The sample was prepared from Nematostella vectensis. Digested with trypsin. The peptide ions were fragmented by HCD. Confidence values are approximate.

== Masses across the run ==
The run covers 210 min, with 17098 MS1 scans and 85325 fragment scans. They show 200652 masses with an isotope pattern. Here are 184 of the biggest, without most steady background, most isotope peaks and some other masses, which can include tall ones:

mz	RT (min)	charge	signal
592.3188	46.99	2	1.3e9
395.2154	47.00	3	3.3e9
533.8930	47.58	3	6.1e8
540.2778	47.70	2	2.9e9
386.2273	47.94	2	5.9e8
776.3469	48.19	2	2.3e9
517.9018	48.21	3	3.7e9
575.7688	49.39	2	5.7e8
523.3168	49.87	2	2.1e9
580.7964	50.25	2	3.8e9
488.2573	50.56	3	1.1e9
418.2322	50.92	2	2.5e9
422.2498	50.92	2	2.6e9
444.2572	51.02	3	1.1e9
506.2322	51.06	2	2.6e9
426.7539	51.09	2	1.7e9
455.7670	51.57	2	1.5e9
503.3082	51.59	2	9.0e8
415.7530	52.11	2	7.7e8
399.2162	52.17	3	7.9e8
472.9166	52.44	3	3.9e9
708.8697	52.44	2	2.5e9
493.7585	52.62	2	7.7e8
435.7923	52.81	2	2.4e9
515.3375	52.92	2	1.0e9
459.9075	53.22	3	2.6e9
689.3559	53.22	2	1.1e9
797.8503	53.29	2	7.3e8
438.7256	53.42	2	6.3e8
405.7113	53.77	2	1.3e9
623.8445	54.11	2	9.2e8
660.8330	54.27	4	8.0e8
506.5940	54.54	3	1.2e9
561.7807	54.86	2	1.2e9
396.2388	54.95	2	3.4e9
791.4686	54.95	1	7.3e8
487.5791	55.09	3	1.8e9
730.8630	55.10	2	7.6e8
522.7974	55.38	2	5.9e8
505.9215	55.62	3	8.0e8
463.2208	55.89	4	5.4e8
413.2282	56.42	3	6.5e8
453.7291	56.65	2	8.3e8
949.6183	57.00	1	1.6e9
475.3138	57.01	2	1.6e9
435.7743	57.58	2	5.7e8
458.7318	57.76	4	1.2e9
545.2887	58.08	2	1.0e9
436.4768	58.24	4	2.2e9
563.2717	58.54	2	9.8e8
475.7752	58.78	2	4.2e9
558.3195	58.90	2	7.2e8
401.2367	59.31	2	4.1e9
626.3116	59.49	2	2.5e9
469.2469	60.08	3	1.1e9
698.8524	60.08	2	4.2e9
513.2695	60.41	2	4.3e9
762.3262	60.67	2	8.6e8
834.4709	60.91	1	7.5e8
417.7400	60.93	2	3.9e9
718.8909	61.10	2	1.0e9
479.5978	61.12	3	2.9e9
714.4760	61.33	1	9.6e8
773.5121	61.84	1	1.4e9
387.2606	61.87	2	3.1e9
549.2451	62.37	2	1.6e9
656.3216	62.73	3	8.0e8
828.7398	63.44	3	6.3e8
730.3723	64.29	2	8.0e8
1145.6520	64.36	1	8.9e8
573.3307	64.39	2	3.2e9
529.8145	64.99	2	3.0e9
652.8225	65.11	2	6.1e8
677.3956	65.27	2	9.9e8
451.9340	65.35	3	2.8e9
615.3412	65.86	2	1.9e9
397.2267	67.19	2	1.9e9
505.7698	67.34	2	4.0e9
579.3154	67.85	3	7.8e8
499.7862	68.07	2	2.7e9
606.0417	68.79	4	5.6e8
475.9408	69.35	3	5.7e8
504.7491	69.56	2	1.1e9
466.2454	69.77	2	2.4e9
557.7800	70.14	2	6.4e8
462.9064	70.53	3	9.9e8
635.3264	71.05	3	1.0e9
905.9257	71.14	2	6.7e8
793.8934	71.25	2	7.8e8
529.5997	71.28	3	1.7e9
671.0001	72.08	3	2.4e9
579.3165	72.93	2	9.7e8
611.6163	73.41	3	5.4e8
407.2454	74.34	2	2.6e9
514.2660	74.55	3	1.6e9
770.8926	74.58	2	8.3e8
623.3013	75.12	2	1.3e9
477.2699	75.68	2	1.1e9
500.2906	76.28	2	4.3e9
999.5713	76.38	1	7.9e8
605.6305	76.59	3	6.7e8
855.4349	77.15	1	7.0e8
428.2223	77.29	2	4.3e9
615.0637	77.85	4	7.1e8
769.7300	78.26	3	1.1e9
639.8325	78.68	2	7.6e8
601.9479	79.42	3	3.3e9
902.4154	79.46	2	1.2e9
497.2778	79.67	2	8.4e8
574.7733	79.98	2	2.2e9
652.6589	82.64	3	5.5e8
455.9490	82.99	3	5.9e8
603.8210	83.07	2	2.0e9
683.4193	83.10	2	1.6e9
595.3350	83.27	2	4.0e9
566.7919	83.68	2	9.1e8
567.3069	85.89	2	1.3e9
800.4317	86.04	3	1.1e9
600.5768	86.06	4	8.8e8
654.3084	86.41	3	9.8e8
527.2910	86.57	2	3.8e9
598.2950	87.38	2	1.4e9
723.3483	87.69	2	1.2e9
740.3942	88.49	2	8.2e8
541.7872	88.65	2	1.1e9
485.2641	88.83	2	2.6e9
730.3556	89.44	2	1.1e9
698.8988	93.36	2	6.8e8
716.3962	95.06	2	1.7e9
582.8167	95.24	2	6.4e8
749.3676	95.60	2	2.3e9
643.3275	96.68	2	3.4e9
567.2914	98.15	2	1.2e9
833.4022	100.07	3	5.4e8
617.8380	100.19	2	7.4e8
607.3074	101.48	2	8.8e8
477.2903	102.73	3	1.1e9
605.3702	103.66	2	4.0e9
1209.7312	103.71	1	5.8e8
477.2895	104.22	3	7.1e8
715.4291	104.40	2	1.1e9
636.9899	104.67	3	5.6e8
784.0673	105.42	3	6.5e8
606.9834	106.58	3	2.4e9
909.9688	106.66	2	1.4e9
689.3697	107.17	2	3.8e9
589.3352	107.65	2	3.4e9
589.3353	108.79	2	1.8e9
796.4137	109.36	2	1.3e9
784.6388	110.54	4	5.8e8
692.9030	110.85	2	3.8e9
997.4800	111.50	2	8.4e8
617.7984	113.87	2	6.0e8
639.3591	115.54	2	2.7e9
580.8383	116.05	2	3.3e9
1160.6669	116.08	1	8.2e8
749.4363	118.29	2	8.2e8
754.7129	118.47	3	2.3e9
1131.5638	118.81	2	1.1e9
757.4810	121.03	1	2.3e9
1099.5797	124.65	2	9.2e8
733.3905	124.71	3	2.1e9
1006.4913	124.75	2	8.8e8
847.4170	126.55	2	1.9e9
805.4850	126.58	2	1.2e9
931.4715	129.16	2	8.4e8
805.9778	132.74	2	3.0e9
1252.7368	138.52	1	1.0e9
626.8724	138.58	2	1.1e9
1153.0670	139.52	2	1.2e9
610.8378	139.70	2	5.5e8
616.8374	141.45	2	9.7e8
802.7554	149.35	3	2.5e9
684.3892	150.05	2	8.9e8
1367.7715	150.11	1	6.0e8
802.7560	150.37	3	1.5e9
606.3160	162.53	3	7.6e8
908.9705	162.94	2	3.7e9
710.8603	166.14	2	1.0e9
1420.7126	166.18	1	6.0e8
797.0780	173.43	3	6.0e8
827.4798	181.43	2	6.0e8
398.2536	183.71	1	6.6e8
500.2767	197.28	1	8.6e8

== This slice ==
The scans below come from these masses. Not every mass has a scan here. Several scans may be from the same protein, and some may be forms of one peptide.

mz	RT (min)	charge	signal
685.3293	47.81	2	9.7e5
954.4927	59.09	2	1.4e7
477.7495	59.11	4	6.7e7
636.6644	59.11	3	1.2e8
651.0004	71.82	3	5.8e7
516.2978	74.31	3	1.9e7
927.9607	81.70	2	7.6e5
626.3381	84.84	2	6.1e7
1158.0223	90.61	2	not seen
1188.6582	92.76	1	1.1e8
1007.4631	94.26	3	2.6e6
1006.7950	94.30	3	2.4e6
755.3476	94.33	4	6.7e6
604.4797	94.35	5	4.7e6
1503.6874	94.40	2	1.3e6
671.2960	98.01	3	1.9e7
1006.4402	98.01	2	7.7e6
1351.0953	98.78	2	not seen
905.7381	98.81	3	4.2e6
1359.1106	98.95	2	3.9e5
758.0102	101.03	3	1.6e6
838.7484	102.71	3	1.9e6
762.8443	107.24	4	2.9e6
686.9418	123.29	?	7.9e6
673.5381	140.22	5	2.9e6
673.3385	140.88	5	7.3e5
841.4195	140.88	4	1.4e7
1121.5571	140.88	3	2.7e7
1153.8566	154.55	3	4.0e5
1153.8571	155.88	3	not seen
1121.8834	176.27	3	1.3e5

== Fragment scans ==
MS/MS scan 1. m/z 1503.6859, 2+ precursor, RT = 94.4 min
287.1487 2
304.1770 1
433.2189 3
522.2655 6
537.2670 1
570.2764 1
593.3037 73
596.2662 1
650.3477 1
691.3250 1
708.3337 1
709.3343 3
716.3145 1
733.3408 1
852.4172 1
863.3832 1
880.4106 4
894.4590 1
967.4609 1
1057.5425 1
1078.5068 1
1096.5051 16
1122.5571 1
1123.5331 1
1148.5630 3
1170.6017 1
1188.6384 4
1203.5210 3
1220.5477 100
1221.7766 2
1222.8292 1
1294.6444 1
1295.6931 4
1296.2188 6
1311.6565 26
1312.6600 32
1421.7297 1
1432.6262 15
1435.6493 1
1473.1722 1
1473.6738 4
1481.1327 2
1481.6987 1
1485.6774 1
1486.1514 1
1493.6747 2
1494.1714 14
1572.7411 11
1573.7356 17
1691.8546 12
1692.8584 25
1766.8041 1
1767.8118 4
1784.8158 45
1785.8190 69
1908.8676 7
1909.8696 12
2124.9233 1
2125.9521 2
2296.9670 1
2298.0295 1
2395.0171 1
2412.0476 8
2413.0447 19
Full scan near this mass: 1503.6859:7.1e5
Matches:
1) FREHYFPQDPDFITDEMKDAPSYR with an M+2 precursor: 99%
From: Uncharacterized protein (NEMVEDRAFT_v1g60834, A7T892)
Assignments:
b9+ 1220.5477
y5+ 593.3037
y15+ isotope 1785.8190
y15+ 1784.8158
b19+ isotope 2413.0447
y13+ isotope 1573.7356
y9+ 1096.5051
b11+ 1432.6262
precursor-NH3++ 1494.1714
b15+ isotope 1909.8696
y13+ 1572.7411
b19+ 2412.0476
b15+ 1908.8676
y4+ 522.2655
b6+ 880.4106
y15-H2O+ isotope 1767.8118
b9-NH3+ 1203.5210
y6+ isotope 709.3343
b3+ 433.2189
precursor-H2O++ 1493.6747
b2-NH3+ 287.1487
y6+ 708.3337
b5+ 733.3408
b19-NH3+ 2395.0171
y8+ 967.4609
y15-H2O+ 1766.8041
b6-NH3+ 863.3832
y9-H2O+ 1078.5068
b5-NH3+ 716.3145
b2+ 304.1770
a6+ 852.4172
b4+ 570.2764

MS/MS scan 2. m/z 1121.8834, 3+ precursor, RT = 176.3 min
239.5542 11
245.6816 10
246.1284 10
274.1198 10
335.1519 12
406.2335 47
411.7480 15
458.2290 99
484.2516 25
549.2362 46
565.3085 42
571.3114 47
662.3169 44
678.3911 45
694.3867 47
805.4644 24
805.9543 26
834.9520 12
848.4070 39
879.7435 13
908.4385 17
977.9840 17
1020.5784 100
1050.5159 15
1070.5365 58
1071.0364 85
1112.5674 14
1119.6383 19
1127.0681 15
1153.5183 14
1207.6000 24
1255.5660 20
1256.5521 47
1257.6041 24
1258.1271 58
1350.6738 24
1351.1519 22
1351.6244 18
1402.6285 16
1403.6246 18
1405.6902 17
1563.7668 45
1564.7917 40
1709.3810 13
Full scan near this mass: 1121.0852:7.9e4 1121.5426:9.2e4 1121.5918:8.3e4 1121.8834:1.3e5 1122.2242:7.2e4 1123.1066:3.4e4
Matches:
1) LLYC[Carbamidomethyl]LWTC[Carbamidomethyl]LGQ[Deamidated]DDDPFFVVPTKPLPPDR: 75%
From: a variant or close relative of Uncharacterized protein (NEMVEDRAFT_v1g60834, A7T892), if the peptide is right
Assignments:
y9+ 1020.5784
y19++ 1071.0364
y22++ 1258.1271
y6+ 694.3867
y4+ 484.2516
y14++ 805.4644
y21++ 1207.6000
y23++ 1351.1519
y10+ 1119.6383
y17++ 977.9840
y7++ 411.7480

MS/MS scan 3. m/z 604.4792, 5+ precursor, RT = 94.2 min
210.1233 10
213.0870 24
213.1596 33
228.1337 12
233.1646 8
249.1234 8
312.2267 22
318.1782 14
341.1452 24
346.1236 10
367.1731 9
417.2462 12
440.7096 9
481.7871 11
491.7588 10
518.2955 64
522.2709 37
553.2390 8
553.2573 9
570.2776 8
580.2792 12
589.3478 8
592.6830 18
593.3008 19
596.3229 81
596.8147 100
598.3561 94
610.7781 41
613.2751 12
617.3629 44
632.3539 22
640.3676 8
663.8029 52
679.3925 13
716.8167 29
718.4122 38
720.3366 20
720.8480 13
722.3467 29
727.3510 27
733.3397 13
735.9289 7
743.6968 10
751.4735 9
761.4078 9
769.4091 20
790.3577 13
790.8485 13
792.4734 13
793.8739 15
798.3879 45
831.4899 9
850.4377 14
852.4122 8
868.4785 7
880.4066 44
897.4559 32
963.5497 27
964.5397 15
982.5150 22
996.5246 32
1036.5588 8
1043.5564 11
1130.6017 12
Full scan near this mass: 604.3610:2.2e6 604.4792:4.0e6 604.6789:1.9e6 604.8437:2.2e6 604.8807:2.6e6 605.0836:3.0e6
Matches:
1) FREHYFPQDPDFITDEMKEAPSYR: 99%
From: a variant or close relative of Uncharacterized protein (NEMVEDRAFT_v1g60834, A7T892)
Assignments:
y11++ 663.8029
b6+ 880.4066
b9++ 610.7781
y4+ 522.2709
b11++ 716.8167
y6+ 722.3467
internal-PQD 341.1452
y12++ 720.3366
y5+ 593.3008
y13++ 793.8739
y7+ 850.4377
b5+ 733.3397
b12++ 790.3577
y10++ 613.2751
internal-TDE 346.1236
b5++ 367.1731
b8++ 553.2573
b6++ 440.7096
a6+ 852.4122
b4+ 570.2776
Probably mixed in: QVIIKVSPDLTVTVNGK (3+), giving b2+ 228.1337, y3+ 318.1782, y4+ 417.2462, y5+ 518.2955, y6+ 617.3629, y7+ 718.4122, y8+ 831.4899, y11+ 1130.6017

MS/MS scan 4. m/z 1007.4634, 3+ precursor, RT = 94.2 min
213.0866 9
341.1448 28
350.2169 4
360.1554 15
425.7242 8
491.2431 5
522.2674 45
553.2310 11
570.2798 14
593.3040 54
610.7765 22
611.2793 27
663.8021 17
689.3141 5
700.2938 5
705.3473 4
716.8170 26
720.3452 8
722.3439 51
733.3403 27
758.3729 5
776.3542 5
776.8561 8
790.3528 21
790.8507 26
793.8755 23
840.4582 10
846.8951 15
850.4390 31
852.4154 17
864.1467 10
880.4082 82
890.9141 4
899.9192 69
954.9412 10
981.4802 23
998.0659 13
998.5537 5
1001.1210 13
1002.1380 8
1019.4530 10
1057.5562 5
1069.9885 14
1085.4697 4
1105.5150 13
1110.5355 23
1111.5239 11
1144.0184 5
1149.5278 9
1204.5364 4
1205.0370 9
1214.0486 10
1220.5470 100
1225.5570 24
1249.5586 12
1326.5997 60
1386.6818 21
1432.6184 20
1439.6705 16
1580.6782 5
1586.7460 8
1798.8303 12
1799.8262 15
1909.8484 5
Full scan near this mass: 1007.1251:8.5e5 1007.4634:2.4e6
Matches:
1) FREHYFPQDPDFITDEM[Oxidation]KDAPSYR: 90%
From: Uncharacterized protein (NEMVEDRAFT_v1g60834, A7T892)
Assignments:
b9+ 1220.5470
b6+ 880.4082
y5+ 593.3040
y4+ 522.2674
internal-PQD 341.1448
b9++ isotope 611.2793
b5+ 733.3403
b11++ 716.8170
b12++ isotope 790.8507
b9++ 610.7765
b12++ 790.3528
b11+ 1432.6184
a6+ 852.4154
internal-PDF 360.1554
b13++ 846.8951
b4+ 570.2798
b8+ 1105.5150
b16++ 1019.4530
internal-PQDPDF 700.2938
internal-PDFITD 689.3141
a5+ 705.3473

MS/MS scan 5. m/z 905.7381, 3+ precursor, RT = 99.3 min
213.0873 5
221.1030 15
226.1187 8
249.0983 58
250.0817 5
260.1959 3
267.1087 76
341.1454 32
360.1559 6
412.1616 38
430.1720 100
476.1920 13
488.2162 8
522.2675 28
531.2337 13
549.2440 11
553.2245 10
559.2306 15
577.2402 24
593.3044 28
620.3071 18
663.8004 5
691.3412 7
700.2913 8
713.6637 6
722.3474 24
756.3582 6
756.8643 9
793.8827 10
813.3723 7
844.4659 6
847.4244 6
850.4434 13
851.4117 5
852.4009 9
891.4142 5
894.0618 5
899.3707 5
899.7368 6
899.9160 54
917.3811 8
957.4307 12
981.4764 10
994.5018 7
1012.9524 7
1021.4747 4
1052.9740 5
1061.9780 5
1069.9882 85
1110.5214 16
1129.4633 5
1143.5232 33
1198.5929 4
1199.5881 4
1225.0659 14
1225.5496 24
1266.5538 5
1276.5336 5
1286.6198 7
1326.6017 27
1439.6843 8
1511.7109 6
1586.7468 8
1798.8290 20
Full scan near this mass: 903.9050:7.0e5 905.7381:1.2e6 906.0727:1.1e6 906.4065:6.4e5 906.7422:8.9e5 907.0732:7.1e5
Compared with scan 3, the neutral mass is about 303.17 Da lighter. The peaks in common include that scan's y4+, y5+, y6+, y7+, y11++ and y13++. Shifted by that mass: that scan's b4+ to 267.1087 (b2+ here), b5+ to 430.1720 (b3+ here), b6+ to 577.2402 (b4+ here).
Matches:
1) EHYFPQDPDFITDEMKEAPSYR: 99%
From: a variant or close relative of Uncharacterized protein (NEMVEDRAFT_v1g60834, A7T892)
Assignments:
b3+ 430.1720
y18++ 1069.9882
b2+ 267.1087
b2-H2O+ 249.0983
y15++ 899.9160
b3-H2O+ 412.1616
y19++ 1143.5232
internal-PQD 341.1454
y4+ 522.2675
y5+ 593.3044
y11+ 1326.6017
y10+ 1225.5496
b4+ 577.2402
y6+ 722.3474
y15+ 1798.8290
y9+ 1110.5214
b4-H2O+ 559.2306
y20++ 1225.0659
y7+ 850.4434
y16++ 957.4307
a4+ 549.2440
y13++ 793.8827
y8+ 981.4764
internal-PQDPD 553.2245
y12+ 1439.6843
internal-PQ 226.1187
y13+ 1586.7468
internal-FPQD 488.2162
internal-PQDPDF 700.2913
b7+ 917.3811
y17-NH3++ 1012.9524
internal-PDF 360.1559
precursor-H2O+++ 899.7368
internal-DP 213.0873
b7-H2O+ 899.3707
y11++ 663.8004
b10+ 1276.5336
y15-NH3++ 891.4142
b9+ 1129.4633
y17++ 1021.4747
Probably mixed in: AINPESGFFGVAPGTSMK (2+), giving y6+ 620.3071, y7+ 691.3412, y10+ 994.5018, y12+ 1198.5929, y15+ 1511.7109

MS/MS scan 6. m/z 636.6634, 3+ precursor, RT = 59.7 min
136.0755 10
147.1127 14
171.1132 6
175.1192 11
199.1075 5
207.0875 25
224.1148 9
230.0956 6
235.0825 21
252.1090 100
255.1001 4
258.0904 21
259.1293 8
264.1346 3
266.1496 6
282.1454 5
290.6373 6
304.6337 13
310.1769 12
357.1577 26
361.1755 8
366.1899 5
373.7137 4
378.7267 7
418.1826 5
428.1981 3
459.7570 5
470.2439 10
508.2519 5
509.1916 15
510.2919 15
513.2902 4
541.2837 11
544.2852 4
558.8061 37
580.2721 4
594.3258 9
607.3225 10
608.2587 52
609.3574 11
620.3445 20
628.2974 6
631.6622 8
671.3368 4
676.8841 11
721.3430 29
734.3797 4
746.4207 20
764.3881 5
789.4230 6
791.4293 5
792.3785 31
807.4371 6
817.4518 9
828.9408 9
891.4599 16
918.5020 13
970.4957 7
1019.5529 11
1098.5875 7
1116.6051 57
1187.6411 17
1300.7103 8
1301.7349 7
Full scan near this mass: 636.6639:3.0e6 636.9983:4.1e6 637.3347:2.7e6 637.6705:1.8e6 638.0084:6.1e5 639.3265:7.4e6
Matches:
1) HNPC[Carbamidomethyl]VLAPTTAHVSLYK: 99%
From: a variant or close relative of Uncharacterized protein (NEMVEDRAFT_v1g60834, A7T892)
Assignments:
b2+ 252.1090
y10+ 1116.6051
b5+ 608.2587
y10++ 558.8061
b7+ 792.3785
b6+ 721.3430
internal-PC[Carbamidomethyl]V 357.1577
internal-PC[Carbamidomethyl] 258.0904
b2-NH3+ 235.0825
y6+ 746.4207
y11+ 1187.6411
y4+ 510.2919
b4+ 509.1916
y1+ 147.1127
b5++ 304.6337
y8+ 918.5020
y2+ 310.1769
y9+ 1019.5529
internal-PC[Carbamidomethyl]VLA 541.2837
y5+ 609.3574
imm Y 136.0755
internal-PC[Carbamidomethyl]VL 470.2439
internal-PTTAHV 607.3225
y7+ 817.4518
y11++ 594.3258
y15++ 828.9408
a2+ 224.1148
b6++ 361.1755
y10-H2O+ 1098.5875
internal-PC[Carbamidomethyl]-CO 230.0956
internal-PT-CO 171.1132
internal-PT 199.1075
y8++ 459.7570
internal-PTTAH 508.2519
a7+ 764.3881
b4++ 255.1001
y6++ 373.7137

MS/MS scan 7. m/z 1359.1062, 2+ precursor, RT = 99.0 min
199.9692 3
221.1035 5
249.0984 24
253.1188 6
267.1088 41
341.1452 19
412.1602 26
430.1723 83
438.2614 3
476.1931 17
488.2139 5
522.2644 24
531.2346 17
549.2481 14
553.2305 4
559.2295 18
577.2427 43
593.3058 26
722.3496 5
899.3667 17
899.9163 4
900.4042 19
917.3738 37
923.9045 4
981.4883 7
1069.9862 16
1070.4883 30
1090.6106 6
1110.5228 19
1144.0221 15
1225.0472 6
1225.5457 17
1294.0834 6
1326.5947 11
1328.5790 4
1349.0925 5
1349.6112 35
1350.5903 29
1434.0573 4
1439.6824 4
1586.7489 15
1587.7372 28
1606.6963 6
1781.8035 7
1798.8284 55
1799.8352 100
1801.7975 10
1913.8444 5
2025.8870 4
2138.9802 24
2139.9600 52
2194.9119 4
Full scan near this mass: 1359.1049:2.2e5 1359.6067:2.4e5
Relative to scan 4, the neutral mass is about 303.17 Da lighter. Shared peaks include that scan's y4+ and y5+. Shifted by that mass: scan 4's b4+ to 267.1088 (b2+ here), b5+ to 430.1723 (b3+ here), b6+ to 577.2427 (b4+ here), b9+ to 917.3738 (b7+ here).
Matches:
1) EHYFPQDPDFITDEM[Oxidation]KDAPSYR: 90%
From: Uncharacterized protein (NEMVEDRAFT_v1g60834, A7T892)
Assignments:
b3+ 430.1723
b4+ 577.2427
b2+ 267.1088
b7+ 917.3738
precursor-NH3++ 1350.5903
b3-H2O+ 412.1602
y5+ 593.3058
y4+ 522.2644
b2-H2O+ 249.0984
internal-PQD 341.1452
b4-H2O+ 559.2295
b7-H2O+ 899.3667
a4+ 549.2481
internal-FPQD 488.2139
y11+ 1328.5790
y17-H2O+ 2025.8870

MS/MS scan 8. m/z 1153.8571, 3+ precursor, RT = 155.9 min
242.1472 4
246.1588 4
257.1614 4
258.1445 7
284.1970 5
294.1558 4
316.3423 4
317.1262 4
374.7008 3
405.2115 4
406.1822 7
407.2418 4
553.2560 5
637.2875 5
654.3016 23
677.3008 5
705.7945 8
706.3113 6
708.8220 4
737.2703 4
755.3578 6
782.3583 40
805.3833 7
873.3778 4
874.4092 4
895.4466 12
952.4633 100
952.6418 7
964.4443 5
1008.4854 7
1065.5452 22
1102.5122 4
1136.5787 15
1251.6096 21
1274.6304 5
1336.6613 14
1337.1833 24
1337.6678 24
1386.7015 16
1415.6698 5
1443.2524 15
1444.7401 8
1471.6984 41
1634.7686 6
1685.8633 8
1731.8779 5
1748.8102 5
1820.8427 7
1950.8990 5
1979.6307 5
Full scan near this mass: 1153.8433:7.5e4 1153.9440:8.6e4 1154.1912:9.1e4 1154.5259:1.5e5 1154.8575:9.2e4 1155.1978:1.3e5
Matches:
1) VSAMC[Carbamidomethyl]GMTSSDLLGVMANYGYDAIGIQTFC[Carbamidomethyl]AR: 99%
From: a variant or close relative of Uncharacterized protein (NEMVEDRAFT_v1g60834, A7T892)
Assignments:
y8+ 952.4633
y13+ 1471.6984
y6+ 782.3583
y5+ 654.3016
y9+ 1065.5452
y11+ 1251.6096
y10+ 1136.5787
y7+ 895.4466
y3+ 406.1822
b3+ 258.1445
y14+ 1634.7686
y15+ 1748.8102
y17+ 1950.8990
internal-LLG 284.1970
y4+ 553.2560
y5-NH3+ 637.2875
b7+ 737.2703
y2+ 246.1588
internal-IQ 242.1472
internal-MAN 317.1262

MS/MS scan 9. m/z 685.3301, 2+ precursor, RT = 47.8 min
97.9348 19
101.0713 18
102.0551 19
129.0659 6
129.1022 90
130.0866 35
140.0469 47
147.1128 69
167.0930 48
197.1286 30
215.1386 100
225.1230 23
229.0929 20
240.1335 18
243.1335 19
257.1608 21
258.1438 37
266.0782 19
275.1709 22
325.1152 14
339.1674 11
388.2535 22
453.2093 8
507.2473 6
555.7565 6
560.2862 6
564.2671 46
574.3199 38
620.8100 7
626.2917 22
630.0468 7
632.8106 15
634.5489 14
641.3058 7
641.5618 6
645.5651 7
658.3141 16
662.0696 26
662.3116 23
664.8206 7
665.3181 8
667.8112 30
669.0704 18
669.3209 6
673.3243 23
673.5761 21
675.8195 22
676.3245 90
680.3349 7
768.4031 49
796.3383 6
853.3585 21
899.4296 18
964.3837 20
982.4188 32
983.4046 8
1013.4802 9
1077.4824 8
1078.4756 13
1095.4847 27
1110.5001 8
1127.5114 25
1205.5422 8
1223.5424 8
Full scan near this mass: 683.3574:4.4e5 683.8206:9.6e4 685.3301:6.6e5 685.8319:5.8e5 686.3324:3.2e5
Matches:
1) EINNMH[Carbamidomethyl]GELQK: 75%
From: Uncharacterized protein (NEMVEDRAFT_v1g60834, A7T892), if the peptide is right
Assignments:
a2+ 215.1386
y1-H2O+ 129.1022
precursor-H2O++ 676.3245
y1+ 147.1128
y6+ 768.4031
y9++ 564.2671
y5+ 574.3199
y2-NH3+ 258.1438
y1-NH3+ 130.0866
b8+ 982.4188
b9+ 1095.4847
y9+ 1127.5114
b2-H2O+ 225.1230
y2+ 275.1709
y3+ 388.2535
b7+ 853.3585
y2-H2O+ 257.1608
internal-NN 229.0929
b8-H2O+ 964.3837
a1+ 102.0551
b2+ 243.1335
imm Q 101.0713
y7+ 899.4296
b9-NH3+ 1078.4756
b3-H2O+ 339.1674
y8+ 1013.4802
b10-H2O+ 1205.5422
b10+ 1223.5424
b4-H2O+ 453.2093
y9-NH3+ 1110.5001
b9-H2O+ 1077.4824
y10++ 620.8100
y9-NH3++ 555.7565
y8++ 507.2473
b6+ 796.3383

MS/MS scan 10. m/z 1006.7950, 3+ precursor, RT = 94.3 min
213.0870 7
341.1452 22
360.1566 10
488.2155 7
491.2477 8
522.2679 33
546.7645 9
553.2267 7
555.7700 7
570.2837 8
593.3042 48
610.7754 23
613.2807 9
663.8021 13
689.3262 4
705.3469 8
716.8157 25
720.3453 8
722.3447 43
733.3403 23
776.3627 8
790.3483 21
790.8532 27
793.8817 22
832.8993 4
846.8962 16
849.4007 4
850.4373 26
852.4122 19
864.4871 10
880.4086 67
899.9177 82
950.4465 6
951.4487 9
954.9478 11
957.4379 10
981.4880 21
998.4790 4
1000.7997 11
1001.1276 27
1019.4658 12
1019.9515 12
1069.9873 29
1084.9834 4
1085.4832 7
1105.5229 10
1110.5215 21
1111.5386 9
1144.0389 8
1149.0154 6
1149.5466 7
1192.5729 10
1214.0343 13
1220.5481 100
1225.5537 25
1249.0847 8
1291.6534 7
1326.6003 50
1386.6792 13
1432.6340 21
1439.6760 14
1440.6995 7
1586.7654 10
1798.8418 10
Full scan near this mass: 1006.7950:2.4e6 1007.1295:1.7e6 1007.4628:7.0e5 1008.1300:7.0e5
Same neutral mass as scan 3, in a different charge state and at about the same time. Recurring here: that scan's y4+, y5+, y6+, y7+, y10++, y11++, y12++ and y13++.
Matches:
1) FREHYFPQDPDFITDEMKEAPSYR: 99%
From: a variant or close relative of Uncharacterized protein (NEMVEDRAFT_v1g60834, A7T892)
Assignments:
b9+ 1220.5481
y15++ 899.9177
b6+ 880.4086
y11+ 1326.6003
y5+ 593.3042
y6+ 722.3447
y4+ 522.2679
y18++ 1069.9873
b12++ isotope 790.8532
precursor-NH3+++ 1001.1276
y7+ 850.4373
y10+ 1225.5537
b11++ 716.8157
b5+ 733.3403
b9++ 610.7754
internal-PQD 341.1452
y13++ 793.8817
y8+ 981.4880
b12++ 790.3483
b11+ 1432.6340
y9+ 1110.5215
a6+ 852.4122
b13++ 846.8962
y12+ 1439.6760
y11++ 663.8021
b16++ 1019.4658
b15++ 954.9478
precursor-H2O+++ 1000.7997
y16++ 957.4379
b8+ 1105.5229
internal-PDF 360.1566
y15+ 1798.8418
y13+ 1586.7654
y9-H2O++ 546.7645
y10++ 613.2807
y12++ 720.3453
b4+ 570.2837
b20++ 1249.0847
a5+ 705.3469
y8++ 491.2477
b17++ isotope 1085.4832
y9++ 555.7700
internal-FPQD 488.2155
internal-DP 213.0870
internal-PQDPD 553.2267
b18++ 1149.0154
b17++ 1084.9834

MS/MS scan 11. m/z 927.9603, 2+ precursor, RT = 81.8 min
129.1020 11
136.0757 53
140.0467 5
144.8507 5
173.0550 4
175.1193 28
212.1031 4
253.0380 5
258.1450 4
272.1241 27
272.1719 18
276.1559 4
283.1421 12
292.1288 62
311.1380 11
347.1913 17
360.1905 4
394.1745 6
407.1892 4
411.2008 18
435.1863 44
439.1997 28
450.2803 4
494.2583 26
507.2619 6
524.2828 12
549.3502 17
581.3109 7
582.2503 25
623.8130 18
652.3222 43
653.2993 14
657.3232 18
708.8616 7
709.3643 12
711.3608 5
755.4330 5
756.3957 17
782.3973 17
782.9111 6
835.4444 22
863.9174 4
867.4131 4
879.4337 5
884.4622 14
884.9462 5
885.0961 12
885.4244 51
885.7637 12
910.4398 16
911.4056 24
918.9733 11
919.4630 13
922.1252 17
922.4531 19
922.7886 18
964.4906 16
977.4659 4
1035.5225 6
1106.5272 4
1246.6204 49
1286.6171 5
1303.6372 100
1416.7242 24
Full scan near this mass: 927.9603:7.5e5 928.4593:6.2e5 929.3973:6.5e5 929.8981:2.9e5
Matches:
1) [Carbamidomethyl]-AYFLGPNAENGDVFKR: 70%
From: Uncharacterized protein (NEMVEDRAFT_v1g60834, A7T892), if the peptide is right
Assignments:
y12+ 1303.6372
b2+ 292.1288
imm Y 136.0757
y11+ 1246.6204
y12++ 652.3222
b3+ 439.1997
y1+ 175.1193
internal-GDV 272.1241
y13+ 1416.7242
y7+ 835.4444
a3+ 411.2008
y11++ 623.8130
y14++ 782.3973
y4+ 549.3502
y8+ 964.4906
internal-PNA 283.1421
internal-YF 311.1380
y13++ 708.8616
y9+ 1035.5225
y12-NH3+ 1286.6171
internal-GD 173.0550
y3+ 450.2803
internal-PN 212.1031

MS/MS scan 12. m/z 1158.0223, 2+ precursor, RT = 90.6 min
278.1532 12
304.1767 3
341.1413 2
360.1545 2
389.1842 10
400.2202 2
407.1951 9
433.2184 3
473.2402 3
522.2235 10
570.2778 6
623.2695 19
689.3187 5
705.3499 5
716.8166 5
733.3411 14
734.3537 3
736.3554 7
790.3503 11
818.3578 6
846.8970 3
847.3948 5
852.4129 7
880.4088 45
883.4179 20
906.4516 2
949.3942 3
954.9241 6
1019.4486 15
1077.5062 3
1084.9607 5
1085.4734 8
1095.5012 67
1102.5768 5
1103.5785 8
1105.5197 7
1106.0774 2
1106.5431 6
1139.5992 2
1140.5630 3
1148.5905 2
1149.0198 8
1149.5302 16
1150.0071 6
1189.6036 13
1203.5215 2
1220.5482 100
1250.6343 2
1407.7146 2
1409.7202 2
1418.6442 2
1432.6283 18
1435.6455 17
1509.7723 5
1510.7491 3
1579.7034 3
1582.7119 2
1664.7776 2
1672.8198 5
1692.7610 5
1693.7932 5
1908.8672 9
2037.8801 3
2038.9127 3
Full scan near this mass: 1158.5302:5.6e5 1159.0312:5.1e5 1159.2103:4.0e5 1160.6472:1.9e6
Relative to scan 3, this peptide measures about 703.33 Da lighter. Recurring here: scan 3's b4+, b5+, b6+, b11++ and b12++.
Matches:
1) FREHYFPQDPDFITDEMK: 99%
From: Uncharacterized protein (NEMVEDRAFT_v1g60834, A7T892)
Assignments:
b9+ 1220.5482
y9+ 1095.5012
b6+ 880.4088
y7+ 883.4179
y5+ 623.2695
b11+ 1432.6283
y12+ 1435.6455
precursor-H2O++ isotope 1149.5302
b16++ 1019.4486
b5+ 733.3411
y2+ 278.1532
b12++ 790.3503
y4+ 522.2235
y3-H2O+ 389.1842
b15+ 1908.8672
y3+ 407.1951
precursor-H2O++ 1149.0198
b8+ 1105.5197
a6+ 852.4129
y6+ 736.3554
b4+ 570.2778
b15++ 954.9241
b11++ 716.8166
a5+ 705.3499
b17++ 1084.9607
b12+ 1579.7034
internal-PDFI 473.2402
b13++ 846.8970
b3+ 433.2184
b16+ 2037.8801
b2+ 304.1767
b9-NH3+ 1203.5215
y13+ 1582.7119
internal-PDF 360.1545

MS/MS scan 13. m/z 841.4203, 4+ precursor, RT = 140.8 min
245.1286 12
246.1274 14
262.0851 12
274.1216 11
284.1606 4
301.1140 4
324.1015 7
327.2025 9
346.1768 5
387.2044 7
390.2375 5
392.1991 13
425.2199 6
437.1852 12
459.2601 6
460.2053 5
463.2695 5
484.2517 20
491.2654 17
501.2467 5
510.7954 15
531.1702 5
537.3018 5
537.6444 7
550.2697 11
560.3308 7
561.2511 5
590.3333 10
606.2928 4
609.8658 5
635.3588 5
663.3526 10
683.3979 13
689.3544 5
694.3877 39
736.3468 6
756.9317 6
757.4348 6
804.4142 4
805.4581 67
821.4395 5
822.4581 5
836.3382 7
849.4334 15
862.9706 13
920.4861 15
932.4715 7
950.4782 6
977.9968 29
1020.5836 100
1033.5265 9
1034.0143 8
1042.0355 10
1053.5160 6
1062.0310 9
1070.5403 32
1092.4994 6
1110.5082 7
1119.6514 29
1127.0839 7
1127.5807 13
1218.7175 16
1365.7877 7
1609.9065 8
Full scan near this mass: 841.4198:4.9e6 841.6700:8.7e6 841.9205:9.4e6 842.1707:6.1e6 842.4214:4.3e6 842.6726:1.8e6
Matches:
1) LLYC[Carbamidomethyl]LWTC[Carbamidomethyl]LGQDDDPFFVVPTKPLPPDR: 99%
From: a variant or close relative of Uncharacterized protein (NEMVEDRAFT_v1g60834, A7T892)
Assignments:
y9+ 1020.5836
y14++ 805.4581
y6+ 694.3877
y19++ 1070.5403
y10+ 1119.6514
y17++ 977.9968
y4+ 484.2517
internal-PFFV 491.2654
y11+ 1218.7175
y9++ 510.7954
b6+ 849.4334
y16++ 920.4861
internal-C[Carbamidomethyl]L-CO 246.1274
y15++ 862.9706
internal-PFF 392.1991
y12++ 683.3979
y20++ isotope 1127.5807
internal-TC[Carbamidomethyl] 262.0851
internal-PF 245.1286
internal-LYC[Carbamidomethyl] 437.1852
b4+ 550.2697
internal-C[Carbamidomethyl]L 274.1216
b5+ 663.3526
internal-PFFVV 590.3333
y18++ 1042.0355
internal-PTK 327.2025
y19-NH3++ 1062.0310
y14+ 1609.9065
y12+ 1365.7877
b7-H2O+ 932.4715
internal-YC[Carbamidomethyl] 324.1015
y10++ 560.3308
b8+ 1110.5082
y20++ 1127.0839
y13++ isotope 757.4348
b7+ 950.4782
y13++ 756.9317
b8-H2O+ 1092.4994
b3+ 390.2375
a6+ 821.4395
internal-C[Carbamidomethyl]LWT 561.2511
y11++ 609.8658
a5+ 635.3588
internal-GQD 301.1140

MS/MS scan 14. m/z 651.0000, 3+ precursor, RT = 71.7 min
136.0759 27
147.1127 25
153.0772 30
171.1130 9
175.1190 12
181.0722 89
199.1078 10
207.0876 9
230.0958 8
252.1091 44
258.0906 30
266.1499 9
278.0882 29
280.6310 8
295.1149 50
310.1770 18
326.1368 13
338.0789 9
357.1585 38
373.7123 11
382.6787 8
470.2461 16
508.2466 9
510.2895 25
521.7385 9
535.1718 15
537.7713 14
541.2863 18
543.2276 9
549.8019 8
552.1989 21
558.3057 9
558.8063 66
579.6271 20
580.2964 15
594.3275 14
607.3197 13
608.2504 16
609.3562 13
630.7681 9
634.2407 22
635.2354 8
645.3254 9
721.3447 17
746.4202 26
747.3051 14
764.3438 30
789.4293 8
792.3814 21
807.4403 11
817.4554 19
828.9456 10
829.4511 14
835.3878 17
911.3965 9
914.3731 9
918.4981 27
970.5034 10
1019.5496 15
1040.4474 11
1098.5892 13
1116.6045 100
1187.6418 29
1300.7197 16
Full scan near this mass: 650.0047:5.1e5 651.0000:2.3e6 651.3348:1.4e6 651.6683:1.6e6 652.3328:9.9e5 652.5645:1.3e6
Compared with scan 6, this peptide measures about 43.01 Da heavier. Recurring here: scan 6's y7+, y8+, y9+, y10+, y10++, y11+, y11++ and y15++. Shifted by that mass, divided by the ion's charge: scan 6's b2+ to 295.1149, b4+ to 552.1989, b5++ to 326.1368, b6+ to 764.3438, b6++ to 382.6787.
Matches:
1) [Carbamyl]-HNPC[Carbamidomethyl]VLAPTTAHVSLYK: 90%
From: a variant or close relative of Uncharacterized protein (NEMVEDRAFT_v1g60834, A7T892)
Assignments:
y10+ 1116.6045
b1+ 181.0722
y10++ 558.8063
b2+ 295.1149
internal-PC[Carbamidomethyl]V 357.1585
internal-PC[Carbamidomethyl] 258.0906
b6+ 764.3438
a1+ 153.0772
b2-NH3+ 278.0882
y11+ 1187.6418
y8+ 918.4981
imm Y 136.0759
y6+ 746.4202
y1+ 147.1127
y4+ 510.2895
b5-NH3+ 634.2407
b4+ 552.1989
y7+ 817.4554
y2+ 310.1770
b7+ 835.3878
y12+ 1300.7197
internal-PC[Carbamidomethyl]VL 470.2461
y9+ 1019.5496
b4-NH3+ 535.1718
y11++ 594.3275
y15++ isotope 829.4511
internal-PTTAHV 607.3197
y5+ 609.3562
y10-H2O+ 1098.5892
b5++ 326.1368
y6++ 373.7123
y15++ 828.9456
internal-PT 199.1078
precursor-NH3+++ 645.3254
internal-PT-CO 171.1130
b9-H2O++ 508.2466
b6++ 382.6787
internal-PC[Carbamidomethyl]-CO 230.0958
y10-H2O++ 549.8019

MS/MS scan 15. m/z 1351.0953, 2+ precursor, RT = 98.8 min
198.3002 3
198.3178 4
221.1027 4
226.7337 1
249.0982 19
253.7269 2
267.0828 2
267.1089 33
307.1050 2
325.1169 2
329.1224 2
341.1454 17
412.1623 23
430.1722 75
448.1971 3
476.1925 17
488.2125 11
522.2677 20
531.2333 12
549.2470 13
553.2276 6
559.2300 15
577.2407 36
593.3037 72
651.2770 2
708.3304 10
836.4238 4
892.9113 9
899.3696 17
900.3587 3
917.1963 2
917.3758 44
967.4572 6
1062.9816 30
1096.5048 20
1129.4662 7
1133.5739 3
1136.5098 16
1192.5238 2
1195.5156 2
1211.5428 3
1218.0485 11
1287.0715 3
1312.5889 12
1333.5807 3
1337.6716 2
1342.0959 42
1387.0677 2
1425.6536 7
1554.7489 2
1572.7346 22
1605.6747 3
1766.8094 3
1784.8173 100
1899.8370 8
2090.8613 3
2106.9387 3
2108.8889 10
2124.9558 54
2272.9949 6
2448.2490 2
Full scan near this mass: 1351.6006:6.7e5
Compared with scan 7, this peptide measures about 16.02 Da lighter. Recurring here: that scan's b2+, b3+, b4+, b7+, y4+ and y5+.
Matches:
1) EHYFPQDPDFITDEMKDAPSYR: 99%
From: Uncharacterized protein (NEMVEDRAFT_v1g60834, A7T892)
Assignments:
y15+ 1784.8173
b3+ 430.1722
y5+ 593.3037
y18+ 2124.9558
b7+ 917.3758
precursor-H2O++ 1342.0959
b4+ 577.2407
b2+ 267.1089
y18++ 1062.9816
b3-H2O+ 412.1623
y13+ 1572.7346
y4+ 522.2677
y9+ 1096.5048
b2-H2O+ 249.0982
b7-H2O+ 899.3696
internal-PQD 341.1454
y19++ 1136.5098
b4-H2O+ 559.2300
a4+ 549.2470
y11+ 1312.5889
y20++ 1218.0485
internal-FPQD 488.2125
y6+ 708.3304
b17+ 2108.8889
y15++ 892.9113
y16+ 1899.8370
y12+ 1425.6536
b9+ 1129.4662
internal-PQDPD 553.2276
y8+ 967.4572
y7+ 836.4238
b17-H2O+ 2090.8613
b13+ 1605.6747
y18-H2O+ 2106.9387
b7-NH3+ 900.3587
y15-H2O+ 1766.8094
y10+ 1211.5428
internal-HYF 448.1971

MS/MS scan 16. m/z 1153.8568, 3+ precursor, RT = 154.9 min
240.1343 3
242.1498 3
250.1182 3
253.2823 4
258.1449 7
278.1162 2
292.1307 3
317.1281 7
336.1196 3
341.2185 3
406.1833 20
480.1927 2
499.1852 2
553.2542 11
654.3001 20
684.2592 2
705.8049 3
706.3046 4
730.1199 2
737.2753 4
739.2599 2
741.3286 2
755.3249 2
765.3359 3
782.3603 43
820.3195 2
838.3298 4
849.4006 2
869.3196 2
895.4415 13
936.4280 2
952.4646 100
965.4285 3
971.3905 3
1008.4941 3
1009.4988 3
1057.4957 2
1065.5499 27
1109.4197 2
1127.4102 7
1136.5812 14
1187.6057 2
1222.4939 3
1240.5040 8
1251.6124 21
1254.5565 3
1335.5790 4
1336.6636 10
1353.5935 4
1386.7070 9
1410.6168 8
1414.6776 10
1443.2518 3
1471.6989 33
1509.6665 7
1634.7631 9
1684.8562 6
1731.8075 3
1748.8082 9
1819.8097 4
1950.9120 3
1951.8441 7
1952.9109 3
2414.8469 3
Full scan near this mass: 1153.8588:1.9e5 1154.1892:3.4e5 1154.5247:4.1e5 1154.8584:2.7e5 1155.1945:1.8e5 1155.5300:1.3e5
Same precursor as scan 8. Recurring here: scan 8's y8+, y9+, y10+, y11+, y13+, y14+, y15+ and y17+.
Matches:
1) VSAMC[Carbamidomethyl]GMTSSDLLGVMANYGYDAIGIQTFC[Carbamidomethyl]AR: 99%
From: a variant or close relative of Uncharacterized protein (NEMVEDRAFT_v1g60834, A7T892)
Assignments:
y8+ 952.4646
y6+ 782.3603
y13+ 1471.6989
y9+ 1065.5499
y11+ 1251.6124
y5+ 654.3001
y3+ 406.1833
y10+ 1136.5812
y7+ 895.4415
y4+ 553.2542
y12+ 1414.6776
y15+ 1748.8082
y14+ 1634.7631
b14+ 1410.6168
b12+ 1240.5040
b15+ 1509.6665
b3+ 258.1449
internal-MAN 317.1281
b11+ 1127.4102
b13+ 1353.5935
b7+ 737.2753
b13-H2O+ 1335.5790
b8+ 838.3298
y16+ 1819.8097
b3-H2O+ 240.1343
internal-GYD 336.1196
b12-H2O+ 1222.4939
y6-NH3+ 765.3359
y17+ 1950.9120
internal-IQ 242.1498
b8-H2O+ 820.3195
b11-H2O+ 1109.4197
internal-MANY 480.1927
internal-YGYD 499.1852

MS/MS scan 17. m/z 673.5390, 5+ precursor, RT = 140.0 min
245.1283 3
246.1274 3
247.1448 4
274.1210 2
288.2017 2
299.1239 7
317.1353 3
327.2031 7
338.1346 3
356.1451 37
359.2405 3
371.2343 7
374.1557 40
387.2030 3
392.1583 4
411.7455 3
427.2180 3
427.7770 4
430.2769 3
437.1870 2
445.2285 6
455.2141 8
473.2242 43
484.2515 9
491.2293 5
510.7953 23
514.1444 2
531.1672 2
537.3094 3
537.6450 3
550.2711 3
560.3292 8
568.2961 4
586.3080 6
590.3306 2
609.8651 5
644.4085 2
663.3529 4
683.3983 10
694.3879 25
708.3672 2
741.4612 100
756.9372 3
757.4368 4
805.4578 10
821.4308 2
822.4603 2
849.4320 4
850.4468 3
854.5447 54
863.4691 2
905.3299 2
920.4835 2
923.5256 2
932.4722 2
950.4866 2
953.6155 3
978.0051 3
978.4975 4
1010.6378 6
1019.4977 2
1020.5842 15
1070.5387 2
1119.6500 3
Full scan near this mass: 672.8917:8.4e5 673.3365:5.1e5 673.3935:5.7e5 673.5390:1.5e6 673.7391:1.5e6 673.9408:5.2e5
Matches:
1) LLYC[Carbamidomethyl]LWTC[Carbamidomethyl]LGQDDDPFFVVPTKPLPPDR with an M+1 precursor: 99%
From: a variant or close relative of Uncharacterized protein (NEMVEDRAFT_v1g60834, A7T892)
Assignments:
y6+ 694.3879
y9++ 510.7953
y9+ 1020.5842
y12++ 683.3983
y14++ 805.4578
y4+ 484.2515
y10++ 560.3292
internal-PTK 327.2031
y11++ 609.8651
b5+ 663.3529
y13++ isotope 757.4368
b6+ 849.4320
y17++ 978.0051
y14+++ isotope 537.6450
y13++ 756.9372
b4+ 550.2711
y10+ 1119.6500
y14+++ 537.3094
y7++ 411.7455
y3+ 387.2030
b7-H2O+ 932.4722
internal-LYC[Carbamidomethyl] 437.1870
b7+ 950.4866
internal-PFFVV 590.3306
y16++ 920.4835
y19++ 1070.5387
y8+ 923.5256

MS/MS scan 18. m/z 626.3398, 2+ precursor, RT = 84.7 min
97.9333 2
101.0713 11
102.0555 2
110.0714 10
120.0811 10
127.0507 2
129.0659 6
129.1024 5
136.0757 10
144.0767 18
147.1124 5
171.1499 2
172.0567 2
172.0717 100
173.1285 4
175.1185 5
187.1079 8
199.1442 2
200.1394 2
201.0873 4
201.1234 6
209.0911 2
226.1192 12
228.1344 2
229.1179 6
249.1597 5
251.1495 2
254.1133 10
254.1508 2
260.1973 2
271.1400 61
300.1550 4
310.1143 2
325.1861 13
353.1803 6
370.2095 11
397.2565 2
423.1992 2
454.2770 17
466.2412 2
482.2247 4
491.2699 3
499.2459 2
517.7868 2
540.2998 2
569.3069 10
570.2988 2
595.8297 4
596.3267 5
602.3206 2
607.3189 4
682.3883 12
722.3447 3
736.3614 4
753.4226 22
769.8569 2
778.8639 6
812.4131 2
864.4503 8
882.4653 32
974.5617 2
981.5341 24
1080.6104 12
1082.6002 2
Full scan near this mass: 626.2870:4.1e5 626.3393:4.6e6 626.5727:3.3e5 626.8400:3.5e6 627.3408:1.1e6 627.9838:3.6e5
Matches:
1) [Carbamyl]-QVVEAIDGHIK: 85%
From: Uncharacterized protein (NEMVEDRAFT_v1g60834, A7T892)
Assignments:
b1+ 172.0717
b2+ 271.1400
y8+ 882.4653
y9+ 981.5341
y7+ 753.4226
a1+ 144.0767
y4+ 454.2770
y10+ 1080.6104
y6+ 682.3883
b3+ 370.2095
imm Q 101.0713
b2-NH3+ 254.1133
y5+ 569.3069
imm H 110.0714
y8-H2O+ 864.4503
internal-VE 229.1179
b3-NH3+ 353.1803
internal-VE-CO 201.1234
y1+ 147.1124
y1-H2O+ 129.1024
b4-NH3+ 482.2247
internal-VEA 300.1550
internal-EA 201.0873
y9++ 491.2699
y3+ 397.2565
b5+ 570.2988
imm E 102.0555
y2+ 260.1973
b4+ 499.2459
internal-IDGH 423.1992
internal-VV-CO 171.1499
internal-VV 199.1442
internal-DGH 310.1143
internal-HI 251.1495

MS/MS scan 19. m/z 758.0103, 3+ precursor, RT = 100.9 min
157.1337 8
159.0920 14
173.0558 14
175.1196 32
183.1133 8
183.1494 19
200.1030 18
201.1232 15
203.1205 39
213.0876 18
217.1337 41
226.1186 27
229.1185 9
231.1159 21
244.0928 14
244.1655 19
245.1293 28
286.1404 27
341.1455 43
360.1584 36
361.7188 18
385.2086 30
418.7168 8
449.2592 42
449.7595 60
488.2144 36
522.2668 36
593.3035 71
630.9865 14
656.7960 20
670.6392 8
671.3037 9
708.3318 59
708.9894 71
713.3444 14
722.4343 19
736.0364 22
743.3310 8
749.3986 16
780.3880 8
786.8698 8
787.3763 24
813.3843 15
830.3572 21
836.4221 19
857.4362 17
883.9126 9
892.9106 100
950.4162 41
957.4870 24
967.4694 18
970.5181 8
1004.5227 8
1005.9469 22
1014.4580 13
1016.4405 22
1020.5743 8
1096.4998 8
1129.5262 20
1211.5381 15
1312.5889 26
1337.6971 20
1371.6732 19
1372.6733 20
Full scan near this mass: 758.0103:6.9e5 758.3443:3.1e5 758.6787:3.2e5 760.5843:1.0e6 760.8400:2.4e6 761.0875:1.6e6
Relative to scan 15, this peptide measures about 429.17 Da lighter. Shared peaks include that scan's y5+, y6+, y7+, y8+, y9+, y10+, y11+ and y15++. Moved by the same mass: scan 15's b7+ to 488.2144 (b4+ here).
Matches:
1) FPQDPDFITDEMKDAPSYR: 99%
From: Uncharacterized protein (NEMVEDRAFT_v1g60834, A7T892)
Assignments:
y15++ 892.9106
y18+++ 708.9894
y5+ 593.3035
y6+ 708.3318
internal-PQD 341.1455
a2+ 217.1337
y16++ 950.4162
b4+ 488.2144
y4+ 522.2668
internal-PDF 360.1584
y1+ 175.1196
b2+ 245.1293
internal-PQ 226.1186
y11+ 1312.5889
y17-NH3++ 1005.9469
y11++ 656.7960
y7+ 836.4221
internal-DP 213.0876
y8+ 967.4694
y10+ 1211.5381
y12++ 713.3444
internal-QD 244.0928
y17++ 1014.4580
y15-H2O++ 883.9126
y13++ 786.8698
y7++ 418.7168
y9+ 1096.4998

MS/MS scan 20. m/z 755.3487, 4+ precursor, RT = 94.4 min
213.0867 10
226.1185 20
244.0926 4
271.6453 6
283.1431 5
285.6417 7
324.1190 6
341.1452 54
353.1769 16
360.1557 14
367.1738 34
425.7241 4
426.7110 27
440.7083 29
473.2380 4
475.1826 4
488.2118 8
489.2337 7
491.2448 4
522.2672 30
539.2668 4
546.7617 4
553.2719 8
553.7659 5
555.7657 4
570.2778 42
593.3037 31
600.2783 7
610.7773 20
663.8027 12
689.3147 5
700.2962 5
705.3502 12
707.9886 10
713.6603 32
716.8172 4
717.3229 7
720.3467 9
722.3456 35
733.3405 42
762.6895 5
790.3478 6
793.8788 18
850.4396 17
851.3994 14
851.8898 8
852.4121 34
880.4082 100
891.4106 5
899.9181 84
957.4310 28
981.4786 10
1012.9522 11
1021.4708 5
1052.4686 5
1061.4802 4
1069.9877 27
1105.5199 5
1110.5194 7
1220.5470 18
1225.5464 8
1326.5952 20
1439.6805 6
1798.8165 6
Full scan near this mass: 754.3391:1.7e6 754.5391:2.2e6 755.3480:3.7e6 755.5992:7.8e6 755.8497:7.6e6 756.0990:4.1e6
Same neutral mass as scan 10, in a different charge state and at about the same time. Recurring here: scan 10's y11++, y12+, y12++, y13++, y15+, y15++, y16++ and y18++.
Matches:
1) FREHYFPQDPDFITDEMKEAPSYR: 99%
From: a variant or close relative of Uncharacterized protein (NEMVEDRAFT_v1g60834, A7T892)
Assignments:
b6+ 880.4082
y15++ 899.9181
internal-PQD 341.1452
b4+ 570.2778
b5+ 733.3405
y6+ 722.3456
a6+ 852.4121
b5++ 367.1738
y18+++ 713.6603
y5+ 593.3037
y4+ 522.2672
b6++ 440.7083
y16++ 957.4310
y18++ 1069.9877
b9++ 610.7773
y11+ 1326.5952
internal-PQ 226.1185
b9+ 1220.5470
y13++ 793.8788
y7+ 850.4396
internal-PDF 360.1557
y14++ 851.3994
a5+ 705.3502
y11++ 663.8027
y17-NH3++ 1012.9522
internal-DP 213.0867
y8+ 981.4786
y12++ 720.3467
y10+ 1225.5464
internal-FPQD 488.2118
y15+++ 600.2783
b7++ 489.2337
b4++ 285.6417
y9+ 1110.5194
b11++ isotope 717.3229
y12+ 1439.6805
y15+ 1798.8165
b12++ 790.3478
internal-PQDPDF 700.2962
y19+++ 762.6895
internal-PDFITD 689.3147
b8+ 1105.5199
y15-NH3++ 891.4106
y7++ 425.7241
internal-DPDF 475.1826
internal-QD 244.0926
b11++ 716.8172
y9-H2O++ 546.7617
y18-NH3++ 1061.4802
internal-PDFI 473.2380
y8++ 491.2448
y9++ 555.7657

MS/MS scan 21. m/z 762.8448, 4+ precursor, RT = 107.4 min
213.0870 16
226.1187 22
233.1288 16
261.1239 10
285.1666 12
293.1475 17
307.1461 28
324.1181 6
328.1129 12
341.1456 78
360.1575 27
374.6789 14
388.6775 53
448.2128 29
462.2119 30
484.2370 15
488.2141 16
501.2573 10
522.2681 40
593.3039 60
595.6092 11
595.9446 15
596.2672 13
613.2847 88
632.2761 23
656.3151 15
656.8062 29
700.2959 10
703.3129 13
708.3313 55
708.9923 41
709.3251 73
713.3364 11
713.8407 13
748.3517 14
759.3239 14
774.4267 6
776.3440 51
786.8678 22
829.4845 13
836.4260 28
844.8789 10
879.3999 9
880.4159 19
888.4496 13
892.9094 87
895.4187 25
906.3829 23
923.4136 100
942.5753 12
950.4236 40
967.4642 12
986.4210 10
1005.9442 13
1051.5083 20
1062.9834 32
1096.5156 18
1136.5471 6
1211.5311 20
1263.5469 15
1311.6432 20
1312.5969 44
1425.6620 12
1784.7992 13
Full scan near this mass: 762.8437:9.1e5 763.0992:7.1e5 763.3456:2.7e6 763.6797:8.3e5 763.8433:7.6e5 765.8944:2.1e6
Relative to scan 15, this peptide measures about 347.17 Da heavier. Shared peaks include scan 15's y8+, y9+, y10+, y11+, y12+, y15+, y15++ and y18++.
Matches:
1) FRE[Carboxy]HYFPQDPDFITDEMKDAPSYR: 80%
From: Uncharacterized protein (NEMVEDRAFT_v1g60834, A7T892), if the peptide is right
Assignments:
b14+++ 613.2847
y15++ 892.9094
internal-PQD 341.1456
y18+++ isotope 709.3251
y5+ 593.3039
y6+ 708.3313
y11+ 1312.5969
y18+++ 708.9923
y16++ 950.4236
y4+ 522.2681
y18++ 1062.9834
y11++ 656.8062
y7+ 836.4260
internal-PDF 360.1575
b6-H2O+ 906.3829
y13++ 786.8678
internal-PQ 226.1187
y10+ 1211.5311
y9+ 1096.5156
internal-FPQD 488.2141
internal-DP 213.0870
y8++ 484.2370
y15+++ isotope 595.9446
b5-H2O+ 759.3239
y15+ 1784.7992
y17-NH3++ 1005.9442
b4-H2O+ 596.2672
y12++ isotope 713.8407
y12+ 1425.6620
internal-DPD 328.1129
y8+ 967.4642
y12++ 713.3364
y15+++ 595.6092
internal-PQDPDF 700.2959

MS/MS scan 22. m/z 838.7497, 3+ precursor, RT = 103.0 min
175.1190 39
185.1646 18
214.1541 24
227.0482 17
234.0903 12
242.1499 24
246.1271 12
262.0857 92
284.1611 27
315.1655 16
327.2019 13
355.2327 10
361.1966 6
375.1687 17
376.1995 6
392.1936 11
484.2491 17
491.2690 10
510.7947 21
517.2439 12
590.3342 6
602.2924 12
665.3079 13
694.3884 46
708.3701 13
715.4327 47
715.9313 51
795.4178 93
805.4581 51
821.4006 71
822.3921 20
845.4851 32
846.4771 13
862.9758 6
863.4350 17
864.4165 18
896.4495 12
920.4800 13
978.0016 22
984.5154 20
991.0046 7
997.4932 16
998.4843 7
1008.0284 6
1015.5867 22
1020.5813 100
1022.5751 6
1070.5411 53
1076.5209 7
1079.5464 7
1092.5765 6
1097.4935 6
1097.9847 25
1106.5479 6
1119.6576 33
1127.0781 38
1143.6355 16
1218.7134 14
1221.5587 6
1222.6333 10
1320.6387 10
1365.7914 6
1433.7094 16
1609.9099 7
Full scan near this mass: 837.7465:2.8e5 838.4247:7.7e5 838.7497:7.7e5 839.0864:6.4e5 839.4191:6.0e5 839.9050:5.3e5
Compared with scan 13, the neutral mass is about 848.42 Da lighter. Shared peaks include scan 13's y12+, y14+, y14++, y15++, y16++, y17++, y19++ and y20++. Shifted by that mass: scan 13's b8+ to 262.0857 (b2+ here).
Matches:
1) TC[Carbamidomethyl]LGQDDDPFFVVPTKPLPPDR: 99%
From: a variant or close relative of Uncharacterized protein (NEMVEDRAFT_v1g60834, A7T892)
Assignments:
y9+ 1020.5813
b2+ 262.0857
y19++ 1070.5411
y14++ 805.4581
y6+ 694.3884
y1+ 175.1190
y20++ 1127.0781
y10+ 1119.6576
y17++ 978.0016
y9++ 510.7947
b3+ 375.1687
y4+ 484.2491
y11+ 1218.7134
internal-PTK 327.2019
y16++ 920.4800
a2+ 234.0903
internal-PFF 392.1936
internal-PFFV 491.2690
y14+ 1609.9099
y15++ 862.9758
internal-PFFVV 590.3342
y12+ 1365.7914

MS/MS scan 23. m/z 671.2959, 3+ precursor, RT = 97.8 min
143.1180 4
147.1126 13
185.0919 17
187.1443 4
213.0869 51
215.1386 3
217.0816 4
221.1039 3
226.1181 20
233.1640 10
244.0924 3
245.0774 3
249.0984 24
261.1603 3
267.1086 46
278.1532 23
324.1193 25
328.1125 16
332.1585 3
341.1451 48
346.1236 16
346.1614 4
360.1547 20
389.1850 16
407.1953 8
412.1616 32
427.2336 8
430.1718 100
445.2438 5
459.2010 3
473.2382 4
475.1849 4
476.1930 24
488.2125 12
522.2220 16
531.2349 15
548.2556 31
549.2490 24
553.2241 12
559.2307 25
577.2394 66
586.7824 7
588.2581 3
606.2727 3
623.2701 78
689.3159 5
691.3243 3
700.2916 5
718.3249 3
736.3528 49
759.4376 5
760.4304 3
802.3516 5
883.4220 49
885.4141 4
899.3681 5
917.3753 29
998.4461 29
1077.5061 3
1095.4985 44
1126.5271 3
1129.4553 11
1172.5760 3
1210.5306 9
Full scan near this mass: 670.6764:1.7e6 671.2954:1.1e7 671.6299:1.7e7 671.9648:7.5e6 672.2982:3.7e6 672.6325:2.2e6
Relative to scan 12, the neutral mass is about 303.16 Da lighter. The peaks in common include that scan's y2+, y3+, y4+, y5+, y6+, y7+ and y9+. Moved by the same mass: that scan's b4+ to 267.1086 (b2+ here), b5+ to 430.1718 (b3+ here), b6+ to 577.2394 (b4+ here), b8+ to 802.3516 (b6+ here), b9+ to 917.3753 (b7+ here).
Matches:
1) EHYFPQDPDFITDEMK: 99%
From: Uncharacterized protein (NEMVEDRAFT_v1g60834, A7T892)
Assignments:
b3+ 430.1718
y5+ 623.2701
b4+ 577.2394
internal-DP 213.0869
y6+ 736.3528
y7+ 883.4220
internal-PQD 341.1451
b2+ 267.1086
y9+ 1095.4985
b3-H2O+ 412.1616
y9++ 548.2556
y8+ 998.4461
b7+ 917.3753
b4-H2O+ 559.2307
a4+ 549.2490
b2-H2O+ 249.0984
y2+ 278.1532
internal-PDF 360.1547
internal-PQ 226.1181
internal-DP-CO 185.0919
internal-TDE 346.1236
y3-H2O+ 389.1850
internal-DPD 328.1125
y4+ 522.2220
y1+ 147.1126
internal-PQDPD 553.2241
internal-FPQD 488.2125
b9+ 1129.4553
internal-FI-CO 233.1640
y10+ 1210.5306
y3+ 407.1953
internal-PDFITD 689.3159
b6+ 802.3516
b7-H2O+ 899.3681
internal-PQDPDF 700.2916
internal-IT-CO 187.1443
internal-PDFI 473.2382
internal-DPDF 475.1849
internal-TD 217.0816
internal-QD 244.0924
internal-FI 261.1603
y12++ 718.3249
internal-DE 245.0774
internal-IT 215.1386

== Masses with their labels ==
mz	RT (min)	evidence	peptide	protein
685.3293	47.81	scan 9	EINNMH[Carbamidomethyl]GELQK (uncertain)	Uncharacterized protein (A7T892), if the peptide is right
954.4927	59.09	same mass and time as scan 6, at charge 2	HNPC[Carbamidomethyl]VLAPTTAHVSLYK	a variant or close relative of Uncharacterized protein (A7T892)
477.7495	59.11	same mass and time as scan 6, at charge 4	HNPC[Carbamidomethyl]VLAPTTAHVSLYK	a variant or close relative of Uncharacterized protein (A7T892)
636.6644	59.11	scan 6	HNPC[Carbamidomethyl]VLAPTTAHVSLYK	a variant or close relative of Uncharacterized protein (A7T892)
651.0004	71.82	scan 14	[Carbamyl]-HNPC[Carbamidomethyl]VLAPTTAHVSLYK	a variant or close relative of Uncharacterized protein (A7T892)
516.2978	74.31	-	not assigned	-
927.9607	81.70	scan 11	[Carbamidomethyl]-AYFLGPNAENGDVFKR (uncertain)	Uncharacterized protein (A7T892), if the peptide is right
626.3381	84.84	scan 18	[Carbamyl]-QVVEAIDGHIK	Uncharacterized protein (A7T892)
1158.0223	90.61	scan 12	FREHYFPQDPDFITDEMK	Uncharacterized protein (A7T892)
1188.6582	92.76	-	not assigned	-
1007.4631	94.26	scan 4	FREHYFPQDPDFITDEM[Oxidation]KDAPSYR	Uncharacterized protein (A7T892)
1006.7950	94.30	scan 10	FREHYFPQDPDFITDEMKEAPSYR	a variant or close relative of Uncharacterized protein (A7T892)
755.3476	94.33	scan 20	FREHYFPQDPDFITDEMKEAPSYR	a variant or close relative of Uncharacterized protein (A7T892)
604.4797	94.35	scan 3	FREHYFPQDPDFITDEMKEAPSYR	a variant or close relative of Uncharacterized protein (A7T892)
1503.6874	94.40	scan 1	FREHYFPQDPDFITDEMKDAPSYR with an M+2 precursor	Uncharacterized protein (A7T892)
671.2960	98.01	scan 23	EHYFPQDPDFITDEMK	Uncharacterized protein (A7T892)
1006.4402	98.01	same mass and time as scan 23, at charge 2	EHYFPQDPDFITDEMK	Uncharacterized protein (A7T892)
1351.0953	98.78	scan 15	EHYFPQDPDFITDEMKDAPSYR	Uncharacterized protein (A7T892)
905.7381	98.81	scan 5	EHYFPQDPDFITDEMKEAPSYR	a variant or close relative of Uncharacterized protein (A7T892)
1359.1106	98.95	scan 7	EHYFPQDPDFITDEM[Oxidation]KDAPSYR	Uncharacterized protein (A7T892)
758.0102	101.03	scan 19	FPQDPDFITDEMKDAPSYR	Uncharacterized protein (A7T892)
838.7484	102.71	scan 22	TC[Carbamidomethyl]LGQDDDPFFVVPTKPLPPDR	a variant or close relative of Uncharacterized protein (A7T892)
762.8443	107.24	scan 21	FRE[Carboxy]HYFPQDPDFITDEMKDAPSYR (uncertain)	Uncharacterized protein (A7T892), if the peptide is right
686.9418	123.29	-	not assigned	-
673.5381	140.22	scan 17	LLYC[Carbamidomethyl]LWTC[Carbamidomethyl]LGQDDDPFFVVPTKPLPPDR with an M+1 precursor	a variant or close relative of Uncharacterized protein (A7T892)
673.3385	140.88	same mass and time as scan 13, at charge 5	LLYC[Carbamidomethyl]LWTC[Carbamidomethyl]LGQDDDPFFVVPTKPLPPDR	a variant or close relative of Uncharacterized protein (A7T892)
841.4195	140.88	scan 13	LLYC[Carbamidomethyl]LWTC[Carbamidomethyl]LGQDDDPFFVVPTKPLPPDR	a variant or close relative of Uncharacterized protein (A7T892)
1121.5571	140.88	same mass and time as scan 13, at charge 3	LLYC[Carbamidomethyl]LWTC[Carbamidomethyl]LGQDDDPFFVVPTKPLPPDR	a variant or close relative of Uncharacterized protein (A7T892)
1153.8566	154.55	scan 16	VSAMC[Carbamidomethyl]GMTSSDLLGVMANYGYDAIGIQTFC[Carbamidomethyl]AR	a variant or close relative of Uncharacterized protein (A7T892)
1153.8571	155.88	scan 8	VSAMC[Carbamidomethyl]GMTSSDLLGVMANYGYDAIGIQTFC[Carbamidomethyl]AR	a variant or close relative of Uncharacterized protein (A7T892)
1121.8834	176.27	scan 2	LLYC[Carbamidomethyl]LWTC[Carbamidomethyl]LGQ[Deamidated]DDDPFFVVPTKPLPPDR (uncertain)	a variant or close relative of Uncharacterized protein (A7T892), if the peptide is right

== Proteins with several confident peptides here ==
- Scans 1, 3, 4, 5, 6, 7, 8, 10, 12, 13, 14, 15, 16, 17, 18, 19, 20, 22 and 23: 12 peptides of Uncharacterized protein (NEMVEDRAFT_v1g60834, A7T892) or of its close relatives. Scans 2, 9, 11 and 21 may belong here too.